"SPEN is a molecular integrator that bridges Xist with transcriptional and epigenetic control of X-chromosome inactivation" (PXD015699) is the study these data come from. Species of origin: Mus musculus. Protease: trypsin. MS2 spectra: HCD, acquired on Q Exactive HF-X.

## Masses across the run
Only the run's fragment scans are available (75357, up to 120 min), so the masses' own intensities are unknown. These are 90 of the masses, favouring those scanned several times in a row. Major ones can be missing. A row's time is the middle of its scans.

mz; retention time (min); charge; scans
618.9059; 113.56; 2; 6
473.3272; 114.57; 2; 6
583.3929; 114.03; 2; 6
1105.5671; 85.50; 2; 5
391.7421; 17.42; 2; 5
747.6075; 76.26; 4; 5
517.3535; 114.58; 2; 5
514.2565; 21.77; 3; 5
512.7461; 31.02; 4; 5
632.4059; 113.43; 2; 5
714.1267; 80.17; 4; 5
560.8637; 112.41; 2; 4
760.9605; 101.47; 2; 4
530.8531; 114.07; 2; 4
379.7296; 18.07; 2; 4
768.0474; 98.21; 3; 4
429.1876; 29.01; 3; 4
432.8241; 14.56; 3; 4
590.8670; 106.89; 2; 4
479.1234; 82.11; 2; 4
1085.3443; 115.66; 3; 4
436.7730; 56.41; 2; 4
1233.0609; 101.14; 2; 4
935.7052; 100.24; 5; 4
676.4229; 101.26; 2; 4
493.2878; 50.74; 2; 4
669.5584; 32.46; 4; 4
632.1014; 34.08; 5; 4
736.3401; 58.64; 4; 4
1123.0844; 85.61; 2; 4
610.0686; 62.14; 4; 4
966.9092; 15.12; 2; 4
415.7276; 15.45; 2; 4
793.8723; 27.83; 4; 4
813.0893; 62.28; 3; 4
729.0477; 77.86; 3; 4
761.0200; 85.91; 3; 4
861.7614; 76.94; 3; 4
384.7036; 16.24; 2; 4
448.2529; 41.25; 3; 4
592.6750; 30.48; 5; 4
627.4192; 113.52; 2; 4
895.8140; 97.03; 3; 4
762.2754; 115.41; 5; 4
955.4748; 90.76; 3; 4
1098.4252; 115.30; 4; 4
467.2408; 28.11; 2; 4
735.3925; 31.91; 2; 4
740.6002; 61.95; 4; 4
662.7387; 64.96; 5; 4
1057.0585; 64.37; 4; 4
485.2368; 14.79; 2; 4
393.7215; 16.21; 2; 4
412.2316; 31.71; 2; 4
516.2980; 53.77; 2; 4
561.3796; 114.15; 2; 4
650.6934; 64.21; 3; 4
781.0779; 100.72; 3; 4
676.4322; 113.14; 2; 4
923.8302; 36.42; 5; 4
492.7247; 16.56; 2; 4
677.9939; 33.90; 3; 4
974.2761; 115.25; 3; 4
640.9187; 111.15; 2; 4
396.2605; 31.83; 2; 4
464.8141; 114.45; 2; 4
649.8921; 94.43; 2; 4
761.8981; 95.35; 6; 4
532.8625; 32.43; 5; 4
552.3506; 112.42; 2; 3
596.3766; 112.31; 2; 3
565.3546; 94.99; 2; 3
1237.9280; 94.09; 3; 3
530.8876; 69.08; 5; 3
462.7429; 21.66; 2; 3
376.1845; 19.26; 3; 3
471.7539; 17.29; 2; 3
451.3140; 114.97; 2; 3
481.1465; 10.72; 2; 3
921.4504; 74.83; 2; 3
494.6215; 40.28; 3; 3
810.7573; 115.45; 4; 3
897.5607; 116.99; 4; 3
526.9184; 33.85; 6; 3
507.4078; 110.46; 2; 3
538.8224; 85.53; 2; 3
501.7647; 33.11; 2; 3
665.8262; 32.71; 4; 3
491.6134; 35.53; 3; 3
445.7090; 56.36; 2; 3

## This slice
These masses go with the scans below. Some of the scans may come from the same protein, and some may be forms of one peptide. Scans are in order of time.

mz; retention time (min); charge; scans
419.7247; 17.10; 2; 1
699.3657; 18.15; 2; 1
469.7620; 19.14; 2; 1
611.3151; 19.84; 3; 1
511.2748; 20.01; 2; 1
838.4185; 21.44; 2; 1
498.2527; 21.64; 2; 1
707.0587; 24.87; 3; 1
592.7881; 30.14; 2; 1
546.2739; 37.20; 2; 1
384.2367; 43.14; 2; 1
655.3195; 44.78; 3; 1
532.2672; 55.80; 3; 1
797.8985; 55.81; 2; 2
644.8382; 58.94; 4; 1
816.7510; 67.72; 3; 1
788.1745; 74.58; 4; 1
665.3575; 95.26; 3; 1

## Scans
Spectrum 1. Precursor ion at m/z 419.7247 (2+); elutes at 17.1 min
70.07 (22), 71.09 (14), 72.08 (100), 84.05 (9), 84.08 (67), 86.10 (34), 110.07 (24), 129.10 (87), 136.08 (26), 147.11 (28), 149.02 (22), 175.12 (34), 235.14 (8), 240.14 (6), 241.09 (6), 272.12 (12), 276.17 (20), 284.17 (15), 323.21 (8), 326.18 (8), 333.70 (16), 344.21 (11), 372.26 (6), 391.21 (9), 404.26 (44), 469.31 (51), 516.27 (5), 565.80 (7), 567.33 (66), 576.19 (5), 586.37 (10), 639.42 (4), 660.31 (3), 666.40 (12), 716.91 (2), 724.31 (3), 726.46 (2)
Proposed sequence: GDVYKTR (confident, 99%)
Peak labels:
m/z 72.08: V immonium
m/z 84.08: K-NH3 immonium
m/z 136.08: Y immonium
m/z 175.12: y1
m/z 272.12: b3
m/z 276.17: y2
m/z 284.17: y4(2+)
m/z 333.70: y5(2+)
m/z 391.21: y6(2+)
m/z 404.26: y3
m/z 567.33: y4
m/z 666.40: y5

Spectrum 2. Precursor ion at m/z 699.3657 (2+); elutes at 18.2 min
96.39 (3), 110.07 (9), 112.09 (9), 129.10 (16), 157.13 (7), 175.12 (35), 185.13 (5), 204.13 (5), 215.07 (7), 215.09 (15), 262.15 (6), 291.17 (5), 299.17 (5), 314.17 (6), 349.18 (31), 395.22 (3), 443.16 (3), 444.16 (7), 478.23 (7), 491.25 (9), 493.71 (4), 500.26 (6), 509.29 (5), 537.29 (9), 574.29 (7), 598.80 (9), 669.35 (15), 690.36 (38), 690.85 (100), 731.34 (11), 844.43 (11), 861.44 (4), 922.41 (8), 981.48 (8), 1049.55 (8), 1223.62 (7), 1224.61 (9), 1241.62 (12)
Proposed sequence: IANTHLNRESSR (confident, 99%)
Peak labels:
m/z 110.07: H immonium
m/z 112.09: R-NH3 immonium
m/z 157.13: a2
m/z 175.12: y1
m/z 185.13: b2
m/z 262.15: y2
m/z 299.17: b3
m/z 349.18: y3
m/z 478.23: y4
m/z 491.25: y8-NH3(2+)
m/z 509.29: a5
m/z 537.29: b5
m/z 598.80: y10-NH3(2+)
m/z 690.36: prec-H2O(2+)
m/z 690.85: prec-NH3(2+)
m/z 731.34: y6-NH3
m/z 844.43: y7-NH3
m/z 861.44: y7
m/z 981.48: y8-NH3
m/z 1049.55: b9
m/z 1223.62: b11

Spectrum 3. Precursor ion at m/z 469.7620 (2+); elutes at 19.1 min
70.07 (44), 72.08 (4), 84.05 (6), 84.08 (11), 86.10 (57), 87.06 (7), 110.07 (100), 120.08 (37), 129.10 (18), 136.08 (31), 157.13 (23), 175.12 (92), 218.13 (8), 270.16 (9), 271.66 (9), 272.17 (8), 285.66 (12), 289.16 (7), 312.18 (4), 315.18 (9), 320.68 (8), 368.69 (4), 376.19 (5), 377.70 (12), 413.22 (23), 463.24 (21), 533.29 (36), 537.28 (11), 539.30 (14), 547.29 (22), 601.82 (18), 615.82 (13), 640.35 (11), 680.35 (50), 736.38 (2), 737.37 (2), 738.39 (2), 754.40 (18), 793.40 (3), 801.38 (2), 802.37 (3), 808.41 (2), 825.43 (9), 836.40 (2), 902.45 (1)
Proposed sequence: IANTHLNR (confident, 99%)
Peak labels:
m/z 86.10: L/I immonium
m/z 87.06: N immonium
m/z 110.07: H immonium
m/z 157.13: a2
m/z 175.12: y1
m/z 270.16: y4(2+)
m/z 289.16: y2
m/z 320.68: y5(2+)
m/z 368.69: y6-H2O(2+)
m/z 377.70: y6(2+)
m/z 413.22: y7(2+)
m/z 537.28: b5
m/z 539.30: y4
m/z 640.35: y5
m/z 736.38: y6-H2O
m/z 737.37: y6-NH3
m/z 754.40: y6
m/z 808.41: y7-NH3
m/z 825.43: y7

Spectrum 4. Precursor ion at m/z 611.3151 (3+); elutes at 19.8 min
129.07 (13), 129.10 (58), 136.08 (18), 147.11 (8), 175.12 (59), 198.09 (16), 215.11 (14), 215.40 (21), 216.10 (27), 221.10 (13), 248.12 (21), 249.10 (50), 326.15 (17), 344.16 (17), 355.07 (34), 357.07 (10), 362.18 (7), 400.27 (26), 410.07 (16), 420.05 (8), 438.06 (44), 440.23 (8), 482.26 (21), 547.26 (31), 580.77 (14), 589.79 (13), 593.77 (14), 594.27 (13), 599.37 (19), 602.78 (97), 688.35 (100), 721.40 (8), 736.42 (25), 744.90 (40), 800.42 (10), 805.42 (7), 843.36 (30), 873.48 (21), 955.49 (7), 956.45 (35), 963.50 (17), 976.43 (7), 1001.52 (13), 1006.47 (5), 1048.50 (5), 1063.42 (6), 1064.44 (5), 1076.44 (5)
Proposed sequence: AGSQLGPGYQHHAQPKR (confident, 99%)
Peak labels:
m/z 129.07: b2
m/z 136.08: Y immonium
m/z 175.12: y1
m/z 198.09: b3-H2O
m/z 216.10: b3
m/z 326.15: b4-H2O
m/z 344.16: b4
m/z 400.27: y3
m/z 599.37: y5
m/z 688.35: y12(2+)
m/z 736.42: y6
m/z 744.90: y13(2+)
m/z 800.42: y14-NH3(2+)
m/z 873.48: y7

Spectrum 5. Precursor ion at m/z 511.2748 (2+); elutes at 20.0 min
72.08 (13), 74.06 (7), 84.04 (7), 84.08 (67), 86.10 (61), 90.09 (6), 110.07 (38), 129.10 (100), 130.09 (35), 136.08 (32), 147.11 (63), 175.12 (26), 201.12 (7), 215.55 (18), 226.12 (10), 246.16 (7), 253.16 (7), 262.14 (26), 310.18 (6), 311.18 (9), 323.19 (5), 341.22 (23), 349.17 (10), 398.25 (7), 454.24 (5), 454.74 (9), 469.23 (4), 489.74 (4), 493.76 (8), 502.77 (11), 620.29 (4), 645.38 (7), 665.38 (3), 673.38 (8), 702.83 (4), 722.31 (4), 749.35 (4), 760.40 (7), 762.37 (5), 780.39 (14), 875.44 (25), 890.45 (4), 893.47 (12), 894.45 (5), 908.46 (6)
Proposed sequence: LQRQFSDK (confident, 99%)
Peak labels:
m/z 84.04: Q-NH3 immonium
m/z 84.08: K-NH3 immonium
m/z 86.10: L/I immonium
m/z 129.10: y1-H2O
m/z 130.09: y1-NH3
m/z 147.11: y1
m/z 262.14: y2
m/z 349.17: y3
m/z 398.25: b3
m/z 454.74: y7(2+)
m/z 502.77: prec-NH3(2+)
m/z 645.38: a5
m/z 673.38: b5
m/z 760.40: b6
m/z 780.39: y6
m/z 875.44: b7
m/z 890.45: y7-H2O
m/z 908.46: y7

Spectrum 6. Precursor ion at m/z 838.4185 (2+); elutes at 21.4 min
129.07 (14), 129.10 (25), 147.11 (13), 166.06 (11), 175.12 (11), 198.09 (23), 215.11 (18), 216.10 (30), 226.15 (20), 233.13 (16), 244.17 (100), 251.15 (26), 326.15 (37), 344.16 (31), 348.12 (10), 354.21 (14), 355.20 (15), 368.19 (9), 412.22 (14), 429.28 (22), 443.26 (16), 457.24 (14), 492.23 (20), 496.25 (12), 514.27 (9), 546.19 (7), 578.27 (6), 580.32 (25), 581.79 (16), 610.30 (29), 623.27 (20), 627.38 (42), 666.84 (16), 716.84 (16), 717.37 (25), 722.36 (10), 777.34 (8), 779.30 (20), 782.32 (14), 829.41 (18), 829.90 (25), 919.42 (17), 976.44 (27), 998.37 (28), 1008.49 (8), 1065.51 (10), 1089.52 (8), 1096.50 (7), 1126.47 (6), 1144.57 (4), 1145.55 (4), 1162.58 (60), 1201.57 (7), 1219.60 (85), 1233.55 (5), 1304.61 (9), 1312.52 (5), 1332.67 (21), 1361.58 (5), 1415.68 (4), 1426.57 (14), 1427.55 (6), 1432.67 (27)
Against scan 4, the neutral mass is about 156.10 Da lighter. The peaks in common include scan 4's b2, b3 and b4. Shifted by that mass, divided by the ion's charge: scan 4's y3 to 244.17 (y2 here), y5 to 443.26 (y4 here), y6 to 580.32 (y5 here), y7 to 717.37 (y6 here), y12(2+) to 610.30 (y11(2+) here).
Proposed sequence: AGSQLGPGYQHHAQPK (confident, 99%)
Peak labels:
m/z 129.07: b2
m/z 129.10: y1-H2O
m/z 147.11: y1
m/z 198.09: b3-H2O
m/z 216.10: b3
m/z 226.15: y2-H2O
m/z 244.17: y2
m/z 326.15: b4-H2O
m/z 344.16: b4
m/z 354.21: y3-H2O
m/z 355.20: y3-NH3
m/z 443.26: y4
m/z 457.24: b5
m/z 496.25: b6-H2O
m/z 514.27: b6
m/z 580.32: y5
m/z 581.79: y10(2+)
m/z 610.30: y11(2+)
m/z 666.84: y12(2+)
m/z 716.84: b14(2+)
m/z 717.37: y6
m/z 722.36: y13-NH3(2+)
m/z 829.41: prec-H2O(2+)
m/z 829.90: prec-NH3(2+)
m/z 1008.49: y8
m/z 1065.51: y9
m/z 1096.50: b11
m/z 1145.55: y10-NH3
m/z 1162.58: y10
m/z 1219.60: y11
m/z 1233.55: b12
m/z 1304.61: b13
m/z 1332.67: y12
m/z 1432.67: b14

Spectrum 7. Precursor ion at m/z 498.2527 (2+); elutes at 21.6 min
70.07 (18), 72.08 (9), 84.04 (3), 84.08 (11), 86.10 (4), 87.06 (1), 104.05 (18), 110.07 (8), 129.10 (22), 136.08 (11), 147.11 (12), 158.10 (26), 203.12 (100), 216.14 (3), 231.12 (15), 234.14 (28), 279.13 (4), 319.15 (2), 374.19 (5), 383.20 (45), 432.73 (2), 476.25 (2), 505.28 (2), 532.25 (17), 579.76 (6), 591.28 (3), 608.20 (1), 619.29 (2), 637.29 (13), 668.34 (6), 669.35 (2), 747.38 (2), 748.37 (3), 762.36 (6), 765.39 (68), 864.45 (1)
Proposed sequence: MVPYRDSK (confident, 99%)
Peak labels:
m/z 70.07: P immonium
m/z 72.08: V immonium
m/z 84.08: K-NH3 immonium
m/z 104.05: M immonium
m/z 129.10: y1-H2O
m/z 136.08: Y immonium
m/z 147.11: y1
m/z 203.12: a2
m/z 216.14: y2-H2O
m/z 231.12: b2
m/z 234.14: y2
m/z 374.19: y6-H2O(2+)
m/z 383.20: y6(2+)
m/z 432.73: y7(2+)
m/z 505.28: y4
m/z 532.25: internal PYRD
m/z 619.29: internal PYRDS
m/z 668.34: y5
m/z 747.38: y6-H2O
m/z 762.36: b6
m/z 765.39: y6
m/z 864.45: y7

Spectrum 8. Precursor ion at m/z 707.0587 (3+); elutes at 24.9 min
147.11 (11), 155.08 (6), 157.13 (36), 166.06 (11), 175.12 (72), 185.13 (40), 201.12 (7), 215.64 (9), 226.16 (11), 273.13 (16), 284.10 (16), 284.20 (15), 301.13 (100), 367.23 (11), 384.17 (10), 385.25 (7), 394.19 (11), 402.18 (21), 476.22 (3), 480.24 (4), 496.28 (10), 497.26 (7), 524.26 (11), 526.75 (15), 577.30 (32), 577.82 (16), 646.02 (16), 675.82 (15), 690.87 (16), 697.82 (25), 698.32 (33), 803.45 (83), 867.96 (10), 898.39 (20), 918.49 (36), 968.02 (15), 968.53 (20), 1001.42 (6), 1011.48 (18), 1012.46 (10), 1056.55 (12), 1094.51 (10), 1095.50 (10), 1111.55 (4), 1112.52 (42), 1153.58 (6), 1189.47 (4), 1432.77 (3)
Proposed sequence: AIVTEPKPEKPERPSRER (probable, 90%)
Peak labels:
m/z 157.13: a2
m/z 175.12: y1
m/z 185.13: b2
m/z 284.20: b3
m/z 367.23: b4-H2O
m/z 385.25: b4
m/z 496.28: b5-H2O
m/z 577.82: y9(2+)
m/z 690.87: y11(2+)
m/z 803.45: y13(2+)
m/z 867.96: y14(2+)
m/z 918.49: y15(2+)
m/z 968.02: y16(2+)
m/z 968.53: y16(2+) 13C

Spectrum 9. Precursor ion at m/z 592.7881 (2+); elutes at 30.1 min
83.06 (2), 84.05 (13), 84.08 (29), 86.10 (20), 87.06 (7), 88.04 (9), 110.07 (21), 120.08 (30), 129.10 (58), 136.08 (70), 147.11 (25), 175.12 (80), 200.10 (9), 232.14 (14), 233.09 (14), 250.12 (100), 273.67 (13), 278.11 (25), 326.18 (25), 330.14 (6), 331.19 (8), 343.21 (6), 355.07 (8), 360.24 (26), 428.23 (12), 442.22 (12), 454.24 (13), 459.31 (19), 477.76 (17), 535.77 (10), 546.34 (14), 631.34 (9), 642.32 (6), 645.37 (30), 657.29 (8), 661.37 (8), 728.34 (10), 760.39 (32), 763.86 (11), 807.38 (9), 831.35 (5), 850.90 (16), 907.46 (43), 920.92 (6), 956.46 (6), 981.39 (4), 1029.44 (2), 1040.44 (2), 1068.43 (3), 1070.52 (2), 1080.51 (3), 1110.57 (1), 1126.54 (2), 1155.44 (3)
Proposed sequence: NYFDGEGKVR (confident, 99%)
Peak labels:
m/z 84.05: E-H2O immonium
m/z 84.08: K-NH3 immonium
m/z 87.06: a1
m/z 88.04: D immonium
m/z 120.08: F immonium
m/z 136.08: Y immonium
m/z 175.12: y1
m/z 250.12: a2
m/z 278.11: b2
m/z 454.24: y8(2+)
m/z 459.31: y4
m/z 535.77: y9(2+)
m/z 645.37: y6
m/z 760.39: y7
m/z 907.46: y8

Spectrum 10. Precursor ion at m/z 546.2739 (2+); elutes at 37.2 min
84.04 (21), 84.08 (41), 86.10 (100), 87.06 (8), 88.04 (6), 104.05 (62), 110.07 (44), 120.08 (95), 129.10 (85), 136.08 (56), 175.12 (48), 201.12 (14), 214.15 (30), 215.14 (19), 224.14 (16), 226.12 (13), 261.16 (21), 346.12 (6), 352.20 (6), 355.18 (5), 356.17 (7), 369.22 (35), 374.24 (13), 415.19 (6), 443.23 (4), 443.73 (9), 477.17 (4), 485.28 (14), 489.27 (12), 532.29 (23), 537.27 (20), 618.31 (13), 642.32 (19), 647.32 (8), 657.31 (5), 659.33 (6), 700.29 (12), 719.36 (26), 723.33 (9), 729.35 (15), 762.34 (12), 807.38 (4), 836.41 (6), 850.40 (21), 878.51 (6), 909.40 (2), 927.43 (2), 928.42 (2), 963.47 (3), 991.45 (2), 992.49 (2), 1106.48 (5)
Proposed sequence: QLMTEDLNK (confident, 99%)
Peak labels:
m/z 84.04: E-H2O immonium
m/z 84.08: K-NH3 immonium
m/z 86.10: L/I immonium
m/z 87.06: N immonium
m/z 88.04: D immonium
m/z 104.05: M immonium
m/z 129.10: y1-H2O
m/z 214.15: a2
m/z 224.14: b2-H2O
m/z 261.16: y2
m/z 346.12: internal TED
m/z 355.18: b3-H2O
m/z 356.17: b3-NH3
m/z 374.24: y3
m/z 477.17: internal MTED
m/z 489.27: y4
m/z 537.27: prec-H2O(2+)
m/z 618.31: y5
m/z 700.29: b6-H2O
m/z 719.36: y6
m/z 850.40: y7
m/z 927.43: b8-H2O
m/z 963.47: y8

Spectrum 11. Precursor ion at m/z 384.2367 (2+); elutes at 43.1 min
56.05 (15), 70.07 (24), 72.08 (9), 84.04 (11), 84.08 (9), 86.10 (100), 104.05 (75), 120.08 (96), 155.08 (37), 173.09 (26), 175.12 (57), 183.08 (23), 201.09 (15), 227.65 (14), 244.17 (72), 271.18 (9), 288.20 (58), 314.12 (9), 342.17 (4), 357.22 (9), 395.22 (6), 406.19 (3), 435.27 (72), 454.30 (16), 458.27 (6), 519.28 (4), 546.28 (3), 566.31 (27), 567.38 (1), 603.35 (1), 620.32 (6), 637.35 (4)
Proposed sequence: EALPIPK (likely, 75%); alternatively other (unlikely, 25%)
Peak labels:
m/z 70.07: P immonium
m/z 84.04: E-H2O immonium
m/z 84.08: K-NH3 immonium
m/z 86.10: L/I immonium
m/z 173.09: a2
m/z 183.08: b2-H2O
m/z 201.09: b2
m/z 227.65: y4(2+)
m/z 244.17: y2
m/z 454.30: y4
m/z 567.38: y5
m/z 603.35: b6-H2O

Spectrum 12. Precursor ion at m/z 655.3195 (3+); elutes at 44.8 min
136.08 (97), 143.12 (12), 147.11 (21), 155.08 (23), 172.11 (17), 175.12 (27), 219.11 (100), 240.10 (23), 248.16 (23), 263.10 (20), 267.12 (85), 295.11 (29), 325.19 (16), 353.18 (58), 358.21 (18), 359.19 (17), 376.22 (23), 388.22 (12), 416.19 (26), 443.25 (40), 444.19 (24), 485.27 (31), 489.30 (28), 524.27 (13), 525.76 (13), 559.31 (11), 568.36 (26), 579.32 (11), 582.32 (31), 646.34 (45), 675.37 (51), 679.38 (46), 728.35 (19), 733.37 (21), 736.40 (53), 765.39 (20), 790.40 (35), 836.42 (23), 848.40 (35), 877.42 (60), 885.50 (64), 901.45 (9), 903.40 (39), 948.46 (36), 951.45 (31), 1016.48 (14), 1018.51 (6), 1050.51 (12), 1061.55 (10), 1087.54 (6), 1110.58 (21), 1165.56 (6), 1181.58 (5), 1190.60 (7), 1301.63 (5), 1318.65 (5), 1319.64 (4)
Proposed sequence: YMLTHQELASDGEIQTK (confident, 99%)
Peak labels:
m/z 136.08: Y immonium
m/z 147.11: y1
m/z 248.16: y2
m/z 267.12: a2
m/z 295.11: b2
m/z 358.21: y3-H2O
m/z 359.19: y3-NH3
m/z 376.22: y3
m/z 489.30: y4
m/z 675.37: y6
m/z 728.35: y13(2+)
m/z 790.40: y7
m/z 877.42: y8
m/z 903.40: b7
m/z 948.46: y9
m/z 1016.48: b8
m/z 1061.55: y10
m/z 1190.60: y11
m/z 1301.63: y12-NH3
m/z 1318.65: y12
Looks chimeric with: QAGGFLGPPPPSGK [z=2] - y4 388.22, y5 485.27, y6 582.32, y7 679.38, y8 736.40

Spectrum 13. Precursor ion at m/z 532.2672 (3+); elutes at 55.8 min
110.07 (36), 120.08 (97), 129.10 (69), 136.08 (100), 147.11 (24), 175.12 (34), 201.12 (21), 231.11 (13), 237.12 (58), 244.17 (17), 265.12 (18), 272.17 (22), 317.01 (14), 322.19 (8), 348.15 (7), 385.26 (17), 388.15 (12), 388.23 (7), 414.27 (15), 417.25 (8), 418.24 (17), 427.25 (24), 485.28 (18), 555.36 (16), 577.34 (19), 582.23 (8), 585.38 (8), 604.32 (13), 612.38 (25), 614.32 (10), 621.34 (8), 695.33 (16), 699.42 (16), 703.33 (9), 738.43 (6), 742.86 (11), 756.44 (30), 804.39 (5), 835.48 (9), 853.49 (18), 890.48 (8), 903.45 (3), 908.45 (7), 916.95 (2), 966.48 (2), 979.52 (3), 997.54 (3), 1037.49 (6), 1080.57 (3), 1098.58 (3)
Proposed sequence: TYTMTGSPGSGGLLPR (confident, 99%)
Peak labels:
m/z 136.08: Y immonium
m/z 175.12: y1
m/z 237.12: a2
m/z 265.12: b2
m/z 272.17: y2
m/z 348.15: b3-H2O
m/z 385.26: y3
m/z 418.24: y9-H2O(2+)
m/z 427.25: y9(2+)
m/z 555.36: y5
m/z 612.38: y6
m/z 699.42: y7
m/z 738.43: y8-H2O
m/z 756.44: y8
m/z 835.48: y9-H2O
m/z 853.49: y9
m/z 997.54: y11
m/z 1080.57: y12-H2O
m/z 1098.58: y12
Looks chimeric with: LGFDKENVYDELR [z=3] - y3 417.25, b7 804.39, b8 903.45, y7 908.45, y8 1037.49

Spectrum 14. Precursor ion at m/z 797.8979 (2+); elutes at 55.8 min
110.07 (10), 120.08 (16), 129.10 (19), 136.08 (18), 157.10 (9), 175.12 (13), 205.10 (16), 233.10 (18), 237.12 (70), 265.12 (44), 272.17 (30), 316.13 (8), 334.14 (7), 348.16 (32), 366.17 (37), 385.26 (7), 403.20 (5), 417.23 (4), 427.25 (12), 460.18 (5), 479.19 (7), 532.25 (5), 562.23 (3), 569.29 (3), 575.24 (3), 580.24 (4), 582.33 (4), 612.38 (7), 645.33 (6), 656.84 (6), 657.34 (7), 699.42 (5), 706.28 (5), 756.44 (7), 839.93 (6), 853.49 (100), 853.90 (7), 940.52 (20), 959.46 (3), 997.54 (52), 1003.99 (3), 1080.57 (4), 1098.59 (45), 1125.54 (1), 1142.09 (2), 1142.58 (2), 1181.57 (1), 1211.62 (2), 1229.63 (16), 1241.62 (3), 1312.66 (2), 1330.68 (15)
Same neutral mass as scan 13, at another charge and at about the same time. Recurring here: scan 13's y2, y3, y6, y8, y9, y9(2+), y11 and y12.
Proposed sequence: TYTMTGSPGSGGLLPR (confident, 99%)
Peak labels:
m/z 136.08: Y immonium
m/z 175.12: y1
m/z 205.10: internal TM-CO
m/z 233.10: internal TM
m/z 237.12: a2
m/z 265.12: b2
m/z 272.17: y2
m/z 316.13: internal TMT-H2O
m/z 334.14: internal TMT
m/z 348.16: b3-H2O
m/z 366.17: b3
m/z 385.26: y3
m/z 427.25: y9(2+)
m/z 479.19: b4-H2O
m/z 580.24: b5-H2O
m/z 612.38: y6
m/z 656.84: y14-H2O(2+)
m/z 657.34: y14-H2O(2+) 13C
m/z 756.44: y8
m/z 853.49: y9
m/z 940.52: y10
m/z 997.54: y11
m/z 1080.57: y12-H2O
m/z 1098.59: y12
m/z 1211.62: y13-H2O
m/z 1229.63: y13
m/z 1312.66: y14-H2O
m/z 1330.68: y14

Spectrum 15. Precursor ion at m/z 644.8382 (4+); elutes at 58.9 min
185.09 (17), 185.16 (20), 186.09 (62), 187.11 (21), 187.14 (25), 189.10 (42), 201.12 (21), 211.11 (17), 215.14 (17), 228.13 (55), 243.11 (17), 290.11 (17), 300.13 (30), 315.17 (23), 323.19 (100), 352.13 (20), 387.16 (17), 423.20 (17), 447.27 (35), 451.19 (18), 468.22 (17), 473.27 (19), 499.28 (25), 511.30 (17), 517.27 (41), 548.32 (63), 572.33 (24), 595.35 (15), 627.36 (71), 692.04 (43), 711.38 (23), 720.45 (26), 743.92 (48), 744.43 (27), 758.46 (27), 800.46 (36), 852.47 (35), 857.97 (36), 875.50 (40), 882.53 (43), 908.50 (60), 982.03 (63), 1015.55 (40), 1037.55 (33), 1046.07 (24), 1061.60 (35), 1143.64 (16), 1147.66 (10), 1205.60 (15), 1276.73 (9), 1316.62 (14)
Proposed sequence: GGGQSVQFTDIETLKQELPTGSRK (confident, 99%)
Peak labels:
m/z 186.09: internal GQ
m/z 187.11: internal SV
m/z 187.14: internal TL-CO
m/z 215.14: internal TL
m/z 228.13: internal VQ
m/z 243.11: internal GGQ
m/z 300.13: b4
m/z 315.17: internal QSV
m/z 323.19: y6(2+)
m/z 387.16: b5
m/z 447.27: y4
m/z 468.22: b6-H2O
m/z 499.28: y9-H2O(2+)
m/z 548.32: y5
m/z 572.33: y10(2+)
m/z 627.36: y6-H2O
m/z 743.92: y13(2+)
m/z 758.46: y7
m/z 800.46: y14(2+)
m/z 857.97: y15(2+)
m/z 908.50: y16(2+)
m/z 982.03: y17(2+)
m/z 1015.55: y9
m/z 1037.55: y18-NH3(2+)
m/z 1046.07: y18(2+)
m/z 1143.64: y10

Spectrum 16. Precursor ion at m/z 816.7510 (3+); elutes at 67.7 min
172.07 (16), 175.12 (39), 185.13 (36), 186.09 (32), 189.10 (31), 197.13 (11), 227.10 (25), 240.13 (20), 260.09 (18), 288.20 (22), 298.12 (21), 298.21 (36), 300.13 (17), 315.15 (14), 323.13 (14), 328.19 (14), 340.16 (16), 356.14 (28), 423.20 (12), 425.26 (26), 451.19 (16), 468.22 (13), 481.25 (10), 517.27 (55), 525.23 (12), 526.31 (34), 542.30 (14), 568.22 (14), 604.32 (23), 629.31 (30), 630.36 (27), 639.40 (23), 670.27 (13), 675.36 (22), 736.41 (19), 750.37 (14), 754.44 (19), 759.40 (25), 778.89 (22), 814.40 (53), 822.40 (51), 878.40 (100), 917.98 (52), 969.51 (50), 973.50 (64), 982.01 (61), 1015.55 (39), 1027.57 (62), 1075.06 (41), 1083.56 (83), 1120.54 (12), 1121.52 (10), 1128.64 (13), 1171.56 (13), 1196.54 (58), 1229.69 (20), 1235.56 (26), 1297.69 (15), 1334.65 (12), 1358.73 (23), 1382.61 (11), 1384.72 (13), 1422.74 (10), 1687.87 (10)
Relative to scan 15, this peptide measures about 128.09 Da lighter. The peaks in common include that scan's b4. Moved by the same mass, divided by the ion's charge: scan 15's y7 to 630.36 (y6 here), y10 to 1015.55 (y9 here), y14(2+) to 736.41 (y13(2+) here), y17(2+) to 917.98 (y16(2+) here), y18(2+) to 982.01 (y17(2+) here).
Proposed sequence: GGGQSVQFTDIETLKQELPTGSR (confident, 99%)
Peak labels:
m/z 172.07: b3
m/z 175.12: y1
m/z 300.13: b4
m/z 468.22: b6-H2O
m/z 517.27: y5
m/z 630.36: y6
m/z 736.41: y13(2+)
m/z 759.40: y7
m/z 917.98: y16(2+)
m/z 973.50: y17-NH3(2+)
m/z 982.01: y17(2+)
m/z 1015.55: y9
m/z 1075.06: y19(2+)
m/z 1128.64: y10
m/z 1229.69: y11
m/z 1358.73: y12
m/z 1687.87: y15
Looks chimeric with: IKEEEPDPEEWQLSGDSTLNTNDLTHLR [z=4] - y2 288.20, y3 425.26, y4 526.31, b5 629.31, y8 969.51, y9 1083.56, b10 1196.54, y11 1297.69, b11 1382.61, y12 1384.72

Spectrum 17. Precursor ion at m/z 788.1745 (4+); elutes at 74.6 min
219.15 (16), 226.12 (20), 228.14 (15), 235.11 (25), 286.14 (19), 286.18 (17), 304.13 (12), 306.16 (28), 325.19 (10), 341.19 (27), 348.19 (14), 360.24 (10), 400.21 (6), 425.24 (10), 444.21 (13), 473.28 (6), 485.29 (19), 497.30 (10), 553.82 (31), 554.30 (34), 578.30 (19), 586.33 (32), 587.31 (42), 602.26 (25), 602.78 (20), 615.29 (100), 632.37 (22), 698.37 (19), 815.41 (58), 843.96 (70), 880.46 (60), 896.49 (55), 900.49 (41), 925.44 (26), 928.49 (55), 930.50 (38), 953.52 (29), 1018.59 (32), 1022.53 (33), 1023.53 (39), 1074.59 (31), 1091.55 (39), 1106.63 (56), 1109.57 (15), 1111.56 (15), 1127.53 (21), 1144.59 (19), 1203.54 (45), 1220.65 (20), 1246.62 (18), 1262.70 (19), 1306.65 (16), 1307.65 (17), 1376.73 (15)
Proposed sequence: RVFGTHTTQKELFDVVANPLVDDLIHGK (probable, 90%)
Peak labels:
m/z 228.14: y6(3+)
m/z 325.19: internal NPL
m/z 341.19: y3
m/z 400.21: b7(2+)
m/z 425.24: internal PLVD
m/z 553.82: y10(2+)
m/z 587.31: b15(3+)
m/z 698.37: b6
m/z 880.46: b15(2+)
m/z 896.49: y8
m/z 1022.53: b18(2+)
m/z 1106.63: y10
m/z 1220.65: y11

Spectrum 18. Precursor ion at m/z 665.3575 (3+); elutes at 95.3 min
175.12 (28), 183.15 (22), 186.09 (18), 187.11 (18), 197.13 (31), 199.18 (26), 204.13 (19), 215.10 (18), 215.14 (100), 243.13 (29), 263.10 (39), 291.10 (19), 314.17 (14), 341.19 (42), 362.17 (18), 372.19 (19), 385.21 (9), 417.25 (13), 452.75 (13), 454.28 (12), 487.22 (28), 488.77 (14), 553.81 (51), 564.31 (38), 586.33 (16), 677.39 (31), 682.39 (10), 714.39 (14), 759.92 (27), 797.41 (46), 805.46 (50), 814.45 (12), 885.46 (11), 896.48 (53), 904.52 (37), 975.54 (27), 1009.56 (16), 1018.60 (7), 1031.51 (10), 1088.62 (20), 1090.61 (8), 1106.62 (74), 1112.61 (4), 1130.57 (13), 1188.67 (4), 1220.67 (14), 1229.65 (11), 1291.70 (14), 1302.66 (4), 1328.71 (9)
Relative to scan 17, the neutral mass is about 1155.62 Da lighter. The peaks in common include that scan's y3, y8, y10, y10(2+) and y11.
Proposed sequence: ELFDVVANPLVDDLIHGK (confident, 99%)
Peak labels:
m/z 186.09: internal AN
m/z 187.11: y2-NH3
m/z 204.13: y2
m/z 215.10: internal DV
m/z 215.14: a2
m/z 243.13: b2
m/z 263.10: internal FD
m/z 314.17: internal DVV
m/z 341.19: y3
m/z 362.17: internal FDV
m/z 372.19: b3-H2O
m/z 385.21: internal DVVA
m/z 454.28: y4
m/z 487.22: b4-H2O
m/z 553.81: y10(2+)
m/z 682.39: y6
m/z 797.41: y7
m/z 896.48: y8
m/z 1009.56: y9
m/z 1088.62: y10-H2O
m/z 1106.62: y10
m/z 1220.67: y11
m/z 1291.70: y12

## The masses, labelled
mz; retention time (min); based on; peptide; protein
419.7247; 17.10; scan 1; GDVYKTR; Kif23
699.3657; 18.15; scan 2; IANTHLNRESSR; Kif23
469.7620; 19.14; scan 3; IANTHLNR; Kif23
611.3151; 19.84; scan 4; AGSQLGPGYQHHAQPKR; Kif23
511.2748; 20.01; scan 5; LQRQFSDK; Kif23
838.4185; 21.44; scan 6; AGSQLGPGYQHHAQPK; Kif23
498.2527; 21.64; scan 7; MVPYRDSK; Kif23
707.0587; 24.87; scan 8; AIVTEPKPEKPERPSRER; Kif23
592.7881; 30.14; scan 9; NYFDGEGKVR; Kif23
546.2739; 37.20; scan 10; QLMTEDLNK; Kif23
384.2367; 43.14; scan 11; EALPIPK (uncertain); Kif23, if the peptide is right
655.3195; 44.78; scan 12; YMLTHQELASDGEIQTK; Kif23
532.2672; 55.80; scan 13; TYTMTGSPGSGGLLPR; Kif23
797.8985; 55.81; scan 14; TYTMTGSPGSGGLLPR; Kif23
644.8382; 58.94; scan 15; GGGQSVQFTDIETLKQELPTGSRK; Kif23
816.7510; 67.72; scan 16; GGGQSVQFTDIETLKQELPTGSR; Kif23
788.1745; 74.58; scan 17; RVFGTHTTQKELFDVVANPLVDDLIHGK; Kif23
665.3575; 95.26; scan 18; ELFDVVANPLVDDLIHGK; Kif23

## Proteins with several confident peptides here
- Scans 1, 2, 3, 4, 5, 6, 7, 8, 9, 10, 12, 13, 14, 15, 16, 17 and 18: 16 peptides of Kinesin-like protein KIF23 (Kif23, E9Q5G3). These scans cover residues 77-104, 119-134, 289-300, 385-392, 399-408, 510-518, 601-608, 657-674, 851-867, 871-901 and 934-950 of its 953 residues. Scan 11 may belong here too.